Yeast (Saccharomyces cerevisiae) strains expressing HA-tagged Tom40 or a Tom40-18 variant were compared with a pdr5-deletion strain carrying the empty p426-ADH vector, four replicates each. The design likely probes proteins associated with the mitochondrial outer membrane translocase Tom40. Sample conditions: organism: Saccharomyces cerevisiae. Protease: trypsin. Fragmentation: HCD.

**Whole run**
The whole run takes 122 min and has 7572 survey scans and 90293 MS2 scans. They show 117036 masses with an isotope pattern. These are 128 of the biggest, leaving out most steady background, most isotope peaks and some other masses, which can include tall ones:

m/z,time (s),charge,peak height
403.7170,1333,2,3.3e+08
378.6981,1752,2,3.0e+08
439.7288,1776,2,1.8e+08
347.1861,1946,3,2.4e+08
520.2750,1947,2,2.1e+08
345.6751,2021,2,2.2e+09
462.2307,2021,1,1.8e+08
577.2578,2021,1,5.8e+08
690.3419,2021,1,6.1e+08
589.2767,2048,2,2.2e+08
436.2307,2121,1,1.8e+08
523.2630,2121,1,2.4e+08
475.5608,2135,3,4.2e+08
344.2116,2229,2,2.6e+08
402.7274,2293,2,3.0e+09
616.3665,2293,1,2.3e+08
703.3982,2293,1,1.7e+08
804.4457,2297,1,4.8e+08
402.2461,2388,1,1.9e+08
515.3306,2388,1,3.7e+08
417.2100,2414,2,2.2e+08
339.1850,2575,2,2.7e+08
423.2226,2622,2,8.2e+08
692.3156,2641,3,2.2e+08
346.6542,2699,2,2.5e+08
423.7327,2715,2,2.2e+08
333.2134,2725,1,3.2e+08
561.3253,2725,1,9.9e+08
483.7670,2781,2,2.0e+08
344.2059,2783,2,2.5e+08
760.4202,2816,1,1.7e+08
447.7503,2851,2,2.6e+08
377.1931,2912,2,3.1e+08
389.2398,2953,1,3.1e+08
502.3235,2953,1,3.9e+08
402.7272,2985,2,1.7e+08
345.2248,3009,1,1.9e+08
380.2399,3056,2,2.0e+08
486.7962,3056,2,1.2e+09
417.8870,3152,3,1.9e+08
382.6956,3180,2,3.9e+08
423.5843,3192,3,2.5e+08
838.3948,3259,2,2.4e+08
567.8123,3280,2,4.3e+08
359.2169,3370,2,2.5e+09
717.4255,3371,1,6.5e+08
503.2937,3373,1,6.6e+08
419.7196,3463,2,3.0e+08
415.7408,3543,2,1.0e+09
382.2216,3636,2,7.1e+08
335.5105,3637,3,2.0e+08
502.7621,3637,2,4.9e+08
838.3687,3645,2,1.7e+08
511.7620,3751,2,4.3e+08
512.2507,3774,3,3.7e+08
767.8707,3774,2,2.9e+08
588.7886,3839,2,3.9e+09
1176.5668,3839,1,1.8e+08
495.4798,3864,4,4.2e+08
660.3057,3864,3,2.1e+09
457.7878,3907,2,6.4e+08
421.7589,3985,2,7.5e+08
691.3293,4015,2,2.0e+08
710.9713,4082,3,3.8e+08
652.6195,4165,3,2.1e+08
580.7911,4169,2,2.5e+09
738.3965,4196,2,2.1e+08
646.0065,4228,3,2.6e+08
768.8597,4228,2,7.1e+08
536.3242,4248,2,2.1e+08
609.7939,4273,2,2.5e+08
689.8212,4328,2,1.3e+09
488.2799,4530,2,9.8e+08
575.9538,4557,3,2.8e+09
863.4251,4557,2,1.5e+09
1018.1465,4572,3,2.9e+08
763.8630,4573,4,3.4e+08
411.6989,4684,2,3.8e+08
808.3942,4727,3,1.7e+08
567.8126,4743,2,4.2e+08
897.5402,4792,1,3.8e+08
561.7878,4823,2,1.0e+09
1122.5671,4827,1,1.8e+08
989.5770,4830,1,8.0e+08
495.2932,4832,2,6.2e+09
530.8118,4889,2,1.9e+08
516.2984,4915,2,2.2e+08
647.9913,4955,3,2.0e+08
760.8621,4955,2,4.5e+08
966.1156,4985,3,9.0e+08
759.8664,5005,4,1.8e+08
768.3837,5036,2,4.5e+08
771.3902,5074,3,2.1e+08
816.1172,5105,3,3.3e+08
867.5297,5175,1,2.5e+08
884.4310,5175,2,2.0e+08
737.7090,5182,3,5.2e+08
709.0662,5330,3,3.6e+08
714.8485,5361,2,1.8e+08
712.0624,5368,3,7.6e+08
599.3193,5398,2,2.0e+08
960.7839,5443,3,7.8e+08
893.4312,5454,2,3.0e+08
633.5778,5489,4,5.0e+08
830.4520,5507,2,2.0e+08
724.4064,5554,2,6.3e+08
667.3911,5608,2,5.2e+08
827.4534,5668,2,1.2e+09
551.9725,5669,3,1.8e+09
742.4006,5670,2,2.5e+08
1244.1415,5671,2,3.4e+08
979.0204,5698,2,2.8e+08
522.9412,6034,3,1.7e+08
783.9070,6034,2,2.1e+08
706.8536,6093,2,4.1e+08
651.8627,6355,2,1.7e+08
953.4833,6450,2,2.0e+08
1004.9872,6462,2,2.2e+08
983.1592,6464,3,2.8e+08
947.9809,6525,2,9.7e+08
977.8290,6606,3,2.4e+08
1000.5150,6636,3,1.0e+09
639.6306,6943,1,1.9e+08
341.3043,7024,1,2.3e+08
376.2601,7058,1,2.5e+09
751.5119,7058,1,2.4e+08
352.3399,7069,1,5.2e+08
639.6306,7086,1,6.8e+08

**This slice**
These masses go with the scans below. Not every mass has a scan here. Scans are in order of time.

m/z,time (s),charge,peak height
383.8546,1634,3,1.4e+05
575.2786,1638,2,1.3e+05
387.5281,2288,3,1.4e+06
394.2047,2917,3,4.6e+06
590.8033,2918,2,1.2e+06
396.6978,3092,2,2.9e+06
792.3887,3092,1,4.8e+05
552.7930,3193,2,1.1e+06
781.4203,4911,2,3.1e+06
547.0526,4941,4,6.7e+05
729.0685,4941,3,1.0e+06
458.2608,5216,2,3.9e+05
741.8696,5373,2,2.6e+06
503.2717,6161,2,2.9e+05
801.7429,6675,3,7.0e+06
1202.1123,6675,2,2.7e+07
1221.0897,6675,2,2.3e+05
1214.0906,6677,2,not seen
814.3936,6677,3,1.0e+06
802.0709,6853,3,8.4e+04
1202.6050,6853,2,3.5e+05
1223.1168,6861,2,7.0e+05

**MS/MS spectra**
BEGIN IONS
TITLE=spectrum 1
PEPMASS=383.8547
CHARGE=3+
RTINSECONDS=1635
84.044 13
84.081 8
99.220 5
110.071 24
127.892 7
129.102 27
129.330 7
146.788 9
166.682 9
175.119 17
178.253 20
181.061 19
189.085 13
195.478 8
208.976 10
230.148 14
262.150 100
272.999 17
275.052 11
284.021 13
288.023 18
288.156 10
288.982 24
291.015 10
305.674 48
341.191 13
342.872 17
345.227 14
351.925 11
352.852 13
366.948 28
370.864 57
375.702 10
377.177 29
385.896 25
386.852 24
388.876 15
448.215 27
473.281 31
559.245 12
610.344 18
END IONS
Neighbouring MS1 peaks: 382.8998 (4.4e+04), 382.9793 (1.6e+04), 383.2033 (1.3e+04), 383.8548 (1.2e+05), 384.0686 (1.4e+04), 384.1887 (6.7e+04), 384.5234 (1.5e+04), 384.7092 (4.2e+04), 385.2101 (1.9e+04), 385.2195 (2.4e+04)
Call: TKSEQQADSR
How sure: 0.99
Also possible: none
Peak identities:
175.119 → y1
262.150 → y2
377.177 → y3
448.215 → y4
230.148 → b2
559.245 → y5-NH3
84.044 → imm. E-H2O
84.081 → imm. K-NH3

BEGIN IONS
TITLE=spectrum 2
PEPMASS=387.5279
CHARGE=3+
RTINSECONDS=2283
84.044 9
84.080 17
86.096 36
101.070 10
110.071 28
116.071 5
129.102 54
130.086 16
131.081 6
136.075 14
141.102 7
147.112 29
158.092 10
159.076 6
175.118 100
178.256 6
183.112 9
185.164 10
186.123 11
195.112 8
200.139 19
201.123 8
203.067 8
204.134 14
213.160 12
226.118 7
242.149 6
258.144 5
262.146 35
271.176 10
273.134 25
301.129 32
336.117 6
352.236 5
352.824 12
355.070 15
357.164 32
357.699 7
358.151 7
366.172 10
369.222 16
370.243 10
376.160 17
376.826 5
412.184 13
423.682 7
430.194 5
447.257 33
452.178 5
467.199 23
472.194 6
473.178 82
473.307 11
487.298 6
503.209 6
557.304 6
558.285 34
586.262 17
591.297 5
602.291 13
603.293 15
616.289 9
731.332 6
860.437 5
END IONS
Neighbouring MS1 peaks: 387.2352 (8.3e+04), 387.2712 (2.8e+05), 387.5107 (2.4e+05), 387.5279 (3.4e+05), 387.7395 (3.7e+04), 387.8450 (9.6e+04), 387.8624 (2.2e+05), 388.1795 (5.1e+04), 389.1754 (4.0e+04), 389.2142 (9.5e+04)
Call: HYGDLQGKDK
How sure: 0.99
Also possible: none
Peak identities:
147.112 → y1
447.257 → y4
301.129 → b2
358.151 → b3
473.178 → b4
586.262 → b5
129.102 → y1-H2O
130.086 → y1-NH3
557.304 → y5-H2O
558.285 → y5-NH3
273.134 → a2
336.117 → int YGD
84.044 → imm. Q-NH3
84.080 → imm. K-NH3
86.096 → imm. L/I
101.070 → imm. Q
110.071 → imm. H
136.075 → imm. Y

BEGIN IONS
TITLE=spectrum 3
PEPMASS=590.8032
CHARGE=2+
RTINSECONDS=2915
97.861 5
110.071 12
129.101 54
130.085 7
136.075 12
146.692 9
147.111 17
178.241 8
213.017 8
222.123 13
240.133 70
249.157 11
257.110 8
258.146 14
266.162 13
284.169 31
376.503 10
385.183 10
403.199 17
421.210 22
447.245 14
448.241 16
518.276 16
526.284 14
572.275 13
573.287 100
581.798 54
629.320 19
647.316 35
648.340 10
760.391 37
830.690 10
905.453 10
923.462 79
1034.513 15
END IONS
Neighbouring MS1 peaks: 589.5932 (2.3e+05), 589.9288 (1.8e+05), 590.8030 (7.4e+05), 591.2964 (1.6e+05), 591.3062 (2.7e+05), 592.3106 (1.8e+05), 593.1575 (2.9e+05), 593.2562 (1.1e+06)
Call: EKYIEAYHK
How sure: 0.99
Also possible: none
Peak identities:
147.111 → y1
284.169 → y2
518.276 → y4
647.316 → y5
760.391 → y6
923.462 → y7
526.284 → y8^2+
258.146 → b2
421.210 → b3
1034.513 → b8
129.101 → y1-H2O
130.085 → y1-NH3
266.162 → y2-H2O
905.453 → y7-H2O
240.133 → b2-H2O
403.199 → b3-H2O
581.798 → p-H2O^2+
110.071 → imm. H
136.075 → imm. Y

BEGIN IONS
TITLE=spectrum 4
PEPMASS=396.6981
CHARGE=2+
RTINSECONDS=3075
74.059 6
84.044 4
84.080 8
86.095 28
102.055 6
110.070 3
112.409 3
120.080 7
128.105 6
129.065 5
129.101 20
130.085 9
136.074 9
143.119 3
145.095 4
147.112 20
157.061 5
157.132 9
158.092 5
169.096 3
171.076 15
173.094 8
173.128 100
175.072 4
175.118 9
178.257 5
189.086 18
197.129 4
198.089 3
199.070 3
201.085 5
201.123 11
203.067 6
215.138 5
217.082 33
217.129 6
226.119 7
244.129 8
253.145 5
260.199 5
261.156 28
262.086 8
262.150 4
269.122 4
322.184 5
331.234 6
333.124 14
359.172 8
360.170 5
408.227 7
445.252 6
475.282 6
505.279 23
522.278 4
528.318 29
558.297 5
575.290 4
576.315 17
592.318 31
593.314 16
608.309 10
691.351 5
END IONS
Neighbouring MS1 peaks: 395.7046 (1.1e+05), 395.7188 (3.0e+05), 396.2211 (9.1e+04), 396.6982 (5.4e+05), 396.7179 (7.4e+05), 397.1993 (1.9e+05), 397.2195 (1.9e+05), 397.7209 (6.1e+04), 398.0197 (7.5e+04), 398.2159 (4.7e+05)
Call: TDAPFNK
How sure: 0.99
Also possible: none
Peak identities:
147.112 → y1
261.156 → y2
408.227 → y3
505.279 → y4
253.145 → y4^2+
576.315 → y5
691.351 → y6
217.082 → b2
129.101 → y1-H2O
130.085 → y1-NH3
244.129 → y2-NH3
199.070 → b2-H2O
74.059 → a1
189.086 → a2
359.172 → int PFN
84.080 → imm. K-NH3
120.080 → imm. F

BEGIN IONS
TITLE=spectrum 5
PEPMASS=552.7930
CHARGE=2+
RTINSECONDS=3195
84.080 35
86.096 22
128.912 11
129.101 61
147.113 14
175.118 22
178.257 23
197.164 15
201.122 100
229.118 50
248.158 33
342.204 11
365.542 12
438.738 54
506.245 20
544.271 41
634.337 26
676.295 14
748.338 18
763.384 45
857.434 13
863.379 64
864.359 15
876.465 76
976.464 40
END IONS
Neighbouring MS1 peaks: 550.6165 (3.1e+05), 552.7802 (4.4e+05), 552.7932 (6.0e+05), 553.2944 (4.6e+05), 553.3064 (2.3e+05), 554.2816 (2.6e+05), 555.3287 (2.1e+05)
Call: DILEKEETK
How sure: 0.99
Also possible: none
Peak identities:
147.113 → y1
248.158 → y2
506.245 → y4
634.337 → y5
763.384 → y6
876.465 → y7
438.738 → y7^2+
229.118 → b2
342.204 → b3
857.434 → b7
129.101 → y1-H2O
201.122 → a2
544.271 → p-NH3^2+
84.080 → imm. K-NH3
86.096 → imm. L/I

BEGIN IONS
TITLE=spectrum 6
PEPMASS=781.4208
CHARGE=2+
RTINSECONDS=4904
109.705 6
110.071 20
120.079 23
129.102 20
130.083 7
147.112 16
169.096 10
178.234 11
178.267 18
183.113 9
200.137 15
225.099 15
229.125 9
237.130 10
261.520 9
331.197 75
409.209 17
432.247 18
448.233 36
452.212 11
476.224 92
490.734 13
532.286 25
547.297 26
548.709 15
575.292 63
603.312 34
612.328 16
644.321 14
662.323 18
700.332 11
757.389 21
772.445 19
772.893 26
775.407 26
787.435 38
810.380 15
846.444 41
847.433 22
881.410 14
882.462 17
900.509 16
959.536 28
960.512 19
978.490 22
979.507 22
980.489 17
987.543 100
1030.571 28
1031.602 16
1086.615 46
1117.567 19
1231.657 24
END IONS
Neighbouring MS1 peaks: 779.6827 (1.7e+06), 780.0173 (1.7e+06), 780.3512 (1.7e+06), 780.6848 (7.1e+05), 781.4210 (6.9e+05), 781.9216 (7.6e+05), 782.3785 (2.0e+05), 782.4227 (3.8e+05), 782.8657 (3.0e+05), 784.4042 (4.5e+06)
Call: (pyro)-QNLHVSIAIASNPSK
How sure: 0.99
Also possible: none
Peak identities:
147.112 → y1
331.197 → y3
603.312 → y6
787.435 → y8
900.509 → y9
987.543 → y10
1086.615 → y11
476.224 → b4
575.292 → b5
662.323 → b6
775.407 → b7
846.444 → b8
959.536 → b9
1030.571 → b10
129.102 → y1-H2O
644.321 → b6-H2O
757.389 → b7-H2O
547.297 → a5
110.071 → imm. H

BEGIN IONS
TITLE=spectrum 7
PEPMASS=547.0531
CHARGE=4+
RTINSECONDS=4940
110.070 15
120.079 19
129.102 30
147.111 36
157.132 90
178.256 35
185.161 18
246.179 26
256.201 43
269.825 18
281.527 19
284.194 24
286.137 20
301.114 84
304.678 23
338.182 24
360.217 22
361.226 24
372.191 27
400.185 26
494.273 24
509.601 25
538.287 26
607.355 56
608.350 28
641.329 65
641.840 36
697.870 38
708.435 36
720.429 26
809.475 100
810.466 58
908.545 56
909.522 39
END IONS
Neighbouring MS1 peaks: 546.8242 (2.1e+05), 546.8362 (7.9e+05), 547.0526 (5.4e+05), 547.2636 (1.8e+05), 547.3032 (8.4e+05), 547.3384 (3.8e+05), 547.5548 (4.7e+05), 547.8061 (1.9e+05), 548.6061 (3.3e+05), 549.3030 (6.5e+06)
Call: SIHITGVSNKEDLALIM(ox)TVK
How sure: 0.90
Also possible: none
Peak identities:
147.111 → y1
246.179 → y2
494.273 → y4
607.355 → y5
720.429 → y6
338.182 → b3
641.329 → b12^2+
697.870 → b13^2+
129.102 → y1-H2O
110.070 → imm. H

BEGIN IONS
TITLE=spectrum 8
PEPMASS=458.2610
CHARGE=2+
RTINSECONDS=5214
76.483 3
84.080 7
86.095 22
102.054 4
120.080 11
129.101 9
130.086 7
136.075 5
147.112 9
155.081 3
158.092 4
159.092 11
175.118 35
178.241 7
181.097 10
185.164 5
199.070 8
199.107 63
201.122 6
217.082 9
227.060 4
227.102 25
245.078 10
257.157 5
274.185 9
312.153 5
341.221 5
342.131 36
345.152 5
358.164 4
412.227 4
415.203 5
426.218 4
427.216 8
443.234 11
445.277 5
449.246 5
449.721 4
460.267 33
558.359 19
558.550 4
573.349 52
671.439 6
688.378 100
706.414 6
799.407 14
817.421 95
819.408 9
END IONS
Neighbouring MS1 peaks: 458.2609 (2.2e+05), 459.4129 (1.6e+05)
Call: EDIILNAK
How sure: 0.90
Also possible: none
Peak identities:
147.112 → y1
445.277 → y4
558.359 → y5
671.439 → y6
245.078 → b2
358.164 → b3
129.101 → y1-H2O
130.086 → y1-NH3
201.122 → y2-NH3
102.054 → a1
217.082 → a2
84.080 → imm. K-NH3
86.095 → imm. L/I

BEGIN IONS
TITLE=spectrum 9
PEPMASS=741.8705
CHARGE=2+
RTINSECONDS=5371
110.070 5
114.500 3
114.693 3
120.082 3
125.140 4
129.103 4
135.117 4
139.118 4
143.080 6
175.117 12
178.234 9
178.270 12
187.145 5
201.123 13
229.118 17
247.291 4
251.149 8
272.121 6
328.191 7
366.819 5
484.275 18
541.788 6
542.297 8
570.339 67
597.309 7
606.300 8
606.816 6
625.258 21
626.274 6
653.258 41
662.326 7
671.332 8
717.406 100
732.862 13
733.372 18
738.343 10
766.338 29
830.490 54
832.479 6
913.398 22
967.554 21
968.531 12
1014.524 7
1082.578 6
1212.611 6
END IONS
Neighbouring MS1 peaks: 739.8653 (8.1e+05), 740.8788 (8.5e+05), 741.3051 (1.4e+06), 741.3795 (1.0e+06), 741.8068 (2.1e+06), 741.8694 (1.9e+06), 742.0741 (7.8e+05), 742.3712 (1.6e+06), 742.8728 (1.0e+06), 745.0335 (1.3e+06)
Call: AAEEDHIFPANLR
How sure: 0.99
Also possible: none
Peak identities:
175.117 → y1
570.339 → y5
717.406 → y6
830.490 → y7
967.554 → y8
484.275 → y8^2+
1082.578 → y9
541.788 → y9^2+
143.080 → b2
272.121 → b3
653.258 → b6
766.338 → b7
913.398 → b8
597.309 → y10-H2O^2+
662.326 → y11-NH3^2+
625.258 → a6
738.343 → a7
732.862 → p-H2O^2+
251.149 → int HI
110.070 → imm. H
120.082 → imm. F

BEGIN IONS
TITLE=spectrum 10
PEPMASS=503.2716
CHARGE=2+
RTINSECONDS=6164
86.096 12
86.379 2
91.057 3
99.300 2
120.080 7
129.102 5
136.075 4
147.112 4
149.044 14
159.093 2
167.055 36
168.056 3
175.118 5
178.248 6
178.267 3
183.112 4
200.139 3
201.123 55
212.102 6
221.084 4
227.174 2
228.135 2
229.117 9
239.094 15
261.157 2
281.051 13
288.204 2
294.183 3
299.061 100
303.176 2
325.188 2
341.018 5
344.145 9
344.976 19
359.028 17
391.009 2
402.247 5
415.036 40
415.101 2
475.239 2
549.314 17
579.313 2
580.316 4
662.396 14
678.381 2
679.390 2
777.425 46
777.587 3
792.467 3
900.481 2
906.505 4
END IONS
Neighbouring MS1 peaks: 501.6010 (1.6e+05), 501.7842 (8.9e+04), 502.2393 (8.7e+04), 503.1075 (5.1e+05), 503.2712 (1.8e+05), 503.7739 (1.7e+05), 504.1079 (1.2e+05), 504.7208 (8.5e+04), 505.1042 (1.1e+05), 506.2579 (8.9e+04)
Call: DIDLFNLR
How sure: 0.99
Also possible: none
Peak identities:
175.118 → y1
288.204 → y2
402.247 → y3
549.314 → y4
662.396 → y5
777.425 → y6
229.117 → b2
344.145 → b3
201.123 → a2
86.096 → imm. L/I
120.080 → imm. F

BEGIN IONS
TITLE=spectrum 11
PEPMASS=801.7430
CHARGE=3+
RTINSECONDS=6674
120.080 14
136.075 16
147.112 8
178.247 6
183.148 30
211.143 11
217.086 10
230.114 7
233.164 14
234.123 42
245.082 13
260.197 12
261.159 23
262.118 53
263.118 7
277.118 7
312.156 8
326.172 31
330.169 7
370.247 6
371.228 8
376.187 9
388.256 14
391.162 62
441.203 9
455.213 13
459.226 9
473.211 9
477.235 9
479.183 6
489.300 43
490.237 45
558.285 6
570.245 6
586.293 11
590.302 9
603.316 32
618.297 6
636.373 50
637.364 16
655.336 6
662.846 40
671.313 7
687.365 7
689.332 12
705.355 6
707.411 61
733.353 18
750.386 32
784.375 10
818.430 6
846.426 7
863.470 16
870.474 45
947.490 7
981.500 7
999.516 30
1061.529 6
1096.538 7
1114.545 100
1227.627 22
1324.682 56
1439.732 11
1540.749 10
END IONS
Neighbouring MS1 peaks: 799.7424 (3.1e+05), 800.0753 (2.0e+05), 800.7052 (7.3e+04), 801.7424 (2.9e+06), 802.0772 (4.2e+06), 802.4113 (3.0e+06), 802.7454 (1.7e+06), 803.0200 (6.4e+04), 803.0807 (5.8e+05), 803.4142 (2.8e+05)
Call: NFEVLFLTDPIDEYAFTQLK
How sure: 0.99
Also possible: none
Peak identities:
147.112 → y1
260.197 → y2
388.256 → y3
489.300 → y4
636.373 → y5
707.411 → y6
870.474 → y7
999.516 → y8
1114.545 → y9
1227.627 → y10
1324.682 → y11
662.846 → y11^2+
1540.749 → y13
262.118 → b2
391.162 → b3
490.237 → b4
603.316 → b5
750.386 → b6
863.470 → b7
370.247 → y3-H2O
371.228 → y3-NH3
981.500 → y8-H2O
1096.538 → y9-H2O
586.293 → b5-NH3
733.353 → b6-NH3
947.490 → b8-NH3
1061.529 → b9-H2O
234.123 → a2
183.148 → int PI-CO
211.143 → int PI
230.114 → int TQ
233.164 → int LF-CO
261.159 → int LF
277.118 → int FE
312.156 → int LTD-H2O
326.172 → int DPI
330.169 → int LTD
376.187 → int FEV
455.213 → int PIDE
477.235 → int FLTD
120.080 → imm. F
136.075 → imm. Y

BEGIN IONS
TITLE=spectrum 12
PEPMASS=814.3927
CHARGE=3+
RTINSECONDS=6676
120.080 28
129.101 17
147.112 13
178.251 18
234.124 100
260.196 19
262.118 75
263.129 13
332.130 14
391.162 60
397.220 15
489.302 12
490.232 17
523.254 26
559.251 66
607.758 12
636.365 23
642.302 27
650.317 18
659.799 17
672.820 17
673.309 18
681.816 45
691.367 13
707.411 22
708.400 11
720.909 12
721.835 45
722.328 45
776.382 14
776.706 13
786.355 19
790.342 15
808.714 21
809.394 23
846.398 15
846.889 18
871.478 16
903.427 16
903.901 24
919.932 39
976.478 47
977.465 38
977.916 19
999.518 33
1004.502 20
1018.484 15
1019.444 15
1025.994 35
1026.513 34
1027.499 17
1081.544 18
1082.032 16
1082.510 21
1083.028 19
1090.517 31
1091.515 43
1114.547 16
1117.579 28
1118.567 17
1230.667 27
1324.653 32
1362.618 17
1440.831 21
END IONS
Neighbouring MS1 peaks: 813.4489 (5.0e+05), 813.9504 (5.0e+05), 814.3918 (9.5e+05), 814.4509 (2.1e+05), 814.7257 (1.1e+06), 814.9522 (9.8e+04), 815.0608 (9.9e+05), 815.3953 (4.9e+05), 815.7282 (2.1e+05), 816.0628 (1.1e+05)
Relative to scan 11, this peptide measures about 37.95 Da heavier. Shared peaks include scan 11's y1, y2, y4, y5, y6, y8, y9 and y11.
Call: NFEVLFLTDPIDEYAFTQLK with a potassium ion in place of a proton (+37.956 Da); the site is not settled
How sure: 0.90
Also possible: none
Peak identities:
147.112 → y1
260.196 → y2
489.302 → y4
636.365 → y5
707.411 → y6
999.518 → y8
1114.547 → y9
1324.653 → y11
846.398 → y14^2+
919.932 → y15^2+
976.478 → y16^2+
1025.994 → y17^2+
1090.517 → y18^2+
776.382 → y19^3+
262.118 → b2
391.162 → b3
490.232 → b4
129.101 → y1-H2O
1081.544 → y18-H2O^2+
1082.032 → y18-NH3^2+
234.124 → a2
808.714 → p-NH3^3+
120.080 → imm. F

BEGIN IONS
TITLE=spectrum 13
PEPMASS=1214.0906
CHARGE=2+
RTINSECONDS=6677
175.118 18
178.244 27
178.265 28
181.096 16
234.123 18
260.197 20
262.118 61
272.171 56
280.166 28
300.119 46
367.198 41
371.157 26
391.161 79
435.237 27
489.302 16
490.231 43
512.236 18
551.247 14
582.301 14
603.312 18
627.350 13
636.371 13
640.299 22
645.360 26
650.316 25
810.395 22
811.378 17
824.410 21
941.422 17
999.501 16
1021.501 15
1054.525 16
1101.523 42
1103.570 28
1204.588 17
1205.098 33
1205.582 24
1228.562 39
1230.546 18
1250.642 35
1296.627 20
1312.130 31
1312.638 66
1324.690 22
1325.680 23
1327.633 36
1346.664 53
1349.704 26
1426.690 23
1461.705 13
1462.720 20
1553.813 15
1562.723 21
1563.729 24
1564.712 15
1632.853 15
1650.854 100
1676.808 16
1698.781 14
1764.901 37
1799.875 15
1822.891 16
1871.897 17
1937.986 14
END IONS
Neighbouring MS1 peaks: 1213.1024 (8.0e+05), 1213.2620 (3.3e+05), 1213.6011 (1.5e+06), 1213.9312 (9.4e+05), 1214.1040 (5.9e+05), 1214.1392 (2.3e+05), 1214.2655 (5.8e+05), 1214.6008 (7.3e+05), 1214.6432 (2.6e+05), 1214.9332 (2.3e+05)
Relative to scan 11, the neutral mass is about 23.96 Da heavier. The peaks in common include scan 11's b3, b4, b5, y2, y4, y5, y8 and y11. Moved by the same mass: scan 11's y13 to 1564.712.
Call: NFEVLFLTDPIDEYAFTQLK with an aluminium ion in place of three protons (+23.958 Da); the site is not settled
How sure: 0.90
Also possible: none
Peak identities:
260.197 → y2
489.302 → y4
636.371 → y5
999.501 → y8
1324.690 → y11
1564.712 → y13
1937.986 → y16
262.118 → b2
391.161 → b3
490.231 → b4
603.312 → b5
1296.627 → b11-NH3
234.123 → a2
1205.098 → p-H2O^2+
1205.582 → p-NH3^2+

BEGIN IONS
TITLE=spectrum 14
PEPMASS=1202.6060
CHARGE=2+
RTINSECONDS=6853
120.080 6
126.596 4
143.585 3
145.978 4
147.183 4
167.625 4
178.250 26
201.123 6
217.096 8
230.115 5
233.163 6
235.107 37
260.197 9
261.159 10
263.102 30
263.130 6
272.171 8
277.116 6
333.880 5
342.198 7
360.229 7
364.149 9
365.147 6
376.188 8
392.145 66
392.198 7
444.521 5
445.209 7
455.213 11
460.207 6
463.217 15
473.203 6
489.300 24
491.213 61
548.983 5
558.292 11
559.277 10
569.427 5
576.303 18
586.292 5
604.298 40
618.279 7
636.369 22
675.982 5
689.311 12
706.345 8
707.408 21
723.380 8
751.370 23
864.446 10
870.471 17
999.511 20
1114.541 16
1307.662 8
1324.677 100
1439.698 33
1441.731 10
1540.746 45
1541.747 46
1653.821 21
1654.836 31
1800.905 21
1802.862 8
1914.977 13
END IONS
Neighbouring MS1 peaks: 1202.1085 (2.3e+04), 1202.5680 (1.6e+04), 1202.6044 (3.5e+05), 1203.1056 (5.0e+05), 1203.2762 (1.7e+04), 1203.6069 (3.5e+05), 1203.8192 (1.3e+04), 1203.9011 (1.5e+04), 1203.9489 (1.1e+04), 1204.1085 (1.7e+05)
Against scan 11, the neutral mass is about 0.99 Da heavier. Recurring here: scan 11's y4, y5, y6, y7, y8, y9, y11 and y13. Shifted by that mass: scan 11's b2 to 263.102, b3 to 392.145, b5 to 604.298, b6 to 751.370, b7 to 864.446.
Call: N(deam)FEVLFLTDPIDEYAFTQLK
How sure: 0.98
Also possible: none
Peak identities:
260.197 → y2
489.300 → y4
636.369 → y5
707.408 → y6
870.471 → y7
999.511 → y8
1114.541 → y9
1324.677 → y11
1439.698 → y12
1540.746 → y13
1653.821 → y14
1800.905 → y15
263.102 → b2
392.145 → b3
491.213 → b4
604.298 → b5
751.370 → b6
864.446 → b7
1307.662 → y11-NH3
473.203 → b4-H2O
586.292 → b5-H2O
235.107 → a2
364.149 → a3
463.217 → a4
576.303 → a5
230.115 → int TQ
233.163 → int LF-CO
261.159 → int LF
277.116 → int FE
360.229 → int VLF
376.188 → int FEV
455.213 → int PIDE
618.279 → int PIDEY
689.311 → int PIDEYA
120.080 → imm. F
1541.747 → y13 isotope
1654.836 → y14 isotope

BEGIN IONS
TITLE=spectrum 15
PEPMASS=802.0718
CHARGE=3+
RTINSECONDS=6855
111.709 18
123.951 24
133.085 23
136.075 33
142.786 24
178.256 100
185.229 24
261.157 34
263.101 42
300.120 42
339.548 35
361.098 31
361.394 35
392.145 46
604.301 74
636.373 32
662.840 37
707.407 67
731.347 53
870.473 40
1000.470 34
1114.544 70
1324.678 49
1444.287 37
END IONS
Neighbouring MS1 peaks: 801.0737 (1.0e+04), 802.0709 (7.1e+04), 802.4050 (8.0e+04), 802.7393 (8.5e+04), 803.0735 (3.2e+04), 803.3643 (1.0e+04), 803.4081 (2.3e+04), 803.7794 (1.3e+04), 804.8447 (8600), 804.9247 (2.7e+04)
The same neutral mass as scan 14, at another charge and at about the same time. Shared peaks include scan 14's b2, b3, b5, y5, y6, y7, y9 and y11.
Call: N(deam)FEVLFLTDPIDEYAFTQLK
How sure: 0.85
Also possible: none
Peak identities:
636.373 → y5
707.407 → y6
870.473 → y7
1114.544 → y9
1324.678 → y11
662.840 → y11^2+
263.101 → b2
392.145 → b3
604.301 → b5
261.157 → int LF
136.075 → imm. Y

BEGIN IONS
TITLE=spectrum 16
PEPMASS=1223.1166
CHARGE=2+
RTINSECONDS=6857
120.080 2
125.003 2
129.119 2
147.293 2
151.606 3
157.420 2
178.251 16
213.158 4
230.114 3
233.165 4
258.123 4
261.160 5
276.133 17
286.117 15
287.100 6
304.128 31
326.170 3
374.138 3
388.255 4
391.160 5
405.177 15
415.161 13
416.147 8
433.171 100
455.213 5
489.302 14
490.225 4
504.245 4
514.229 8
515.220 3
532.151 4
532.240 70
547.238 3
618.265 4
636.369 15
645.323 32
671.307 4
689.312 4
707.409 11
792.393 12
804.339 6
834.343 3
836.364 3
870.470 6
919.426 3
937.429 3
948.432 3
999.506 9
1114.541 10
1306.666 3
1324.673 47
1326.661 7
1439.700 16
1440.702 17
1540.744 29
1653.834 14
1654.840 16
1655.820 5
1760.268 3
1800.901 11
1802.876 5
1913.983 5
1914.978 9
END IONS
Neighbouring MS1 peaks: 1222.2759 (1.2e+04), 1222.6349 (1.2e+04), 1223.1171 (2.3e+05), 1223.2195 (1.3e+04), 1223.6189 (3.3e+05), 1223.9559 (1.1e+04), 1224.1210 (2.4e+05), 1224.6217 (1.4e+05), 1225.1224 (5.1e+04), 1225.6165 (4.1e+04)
Against scan 11, this peptide measures about 42.01 Da heavier. The peaks in common include scan 11's y4, y5, y6, y7, y8, y9, y11 and y13. Shifted by that mass: that scan's b2 to 304.128, b3 to 433.171, b4 to 532.240, b5 to 645.323, b6 to 792.393.
Call: (ac)-NFEVLFLTDPIDEYAFTQLK
How sure: 0.75
Also possible: none
Peak identities:
388.255 → y3
489.302 → y4
636.369 → y5
707.409 → y6
870.470 → y7
999.506 → y8
1114.541 → y9
1324.673 → y11
1439.700 → y12
1540.744 → y13
1653.834 → y14
1800.901 → y15
1913.983 → y16
304.128 → b2
433.171 → b3
532.240 → b4
645.323 → b5
792.393 → b6
1306.666 → y11-H2O
286.117 → b2-H2O
287.100 → b2-NH3
415.161 → b3-H2O
416.147 → b3-NH3
514.229 → b4-H2O
276.133 → a2
405.177 → a3
504.245 → a4
213.158 → int VL
230.114 → int TQ
233.165 → int LF-CO
261.160 → int LF
326.170 → int DPI
455.213 → int PIDE
689.312 → int PIDEYA
120.080 → imm. F
1440.702 → y12 isotope
1654.840 → y14 isotope
1914.978 → y16 isotope

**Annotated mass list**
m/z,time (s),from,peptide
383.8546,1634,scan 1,TKSEQQADSR
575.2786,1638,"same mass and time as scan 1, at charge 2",TKSEQQADSR
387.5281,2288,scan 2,HYGDLQGKDK
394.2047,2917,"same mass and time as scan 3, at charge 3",EKYIEAYHK
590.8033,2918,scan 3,EKYIEAYHK
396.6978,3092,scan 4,TDAPFNK
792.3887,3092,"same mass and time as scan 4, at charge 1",TDAPFNK
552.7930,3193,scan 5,DILEKEETK
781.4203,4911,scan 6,(pyro)-QNLHVSIAIASNPSK
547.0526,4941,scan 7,SIHITGVSNKEDLALIM(ox)TVK
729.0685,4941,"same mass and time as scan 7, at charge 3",SIHITGVSNKEDLALIM(ox)TVK
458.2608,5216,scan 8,EDIILNAK
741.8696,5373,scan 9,AAEEDHIFPANLR
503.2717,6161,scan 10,DIDLFNLR
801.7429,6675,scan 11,NFEVLFLTDPIDEYAFTQLK
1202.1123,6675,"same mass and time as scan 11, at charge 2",NFEVLFLTDPIDEYAFTQLK
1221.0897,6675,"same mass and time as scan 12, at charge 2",NFEVLFLTDPIDEYAFTQLK with a potassium ion in place of a proton (+37.956 Da); the site is not settled
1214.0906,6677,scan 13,NFEVLFLTDPIDEYAFTQLK with an aluminium ion in place of three protons (+23.958 Da) (unlocalised)
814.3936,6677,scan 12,"NFEVLFLTDPIDEYAFTQLK plus a potassium ion in place of a proton (+37.956 Da), site not determined"
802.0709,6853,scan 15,N(deam)FEVLFLTDPIDEYAFTQLK
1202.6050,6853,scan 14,N(deam)FEVLFLTDPIDEYAFTQLK
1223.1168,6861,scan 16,(ac)-NFEVLFLTDPIDEYAFTQLK (uncertain)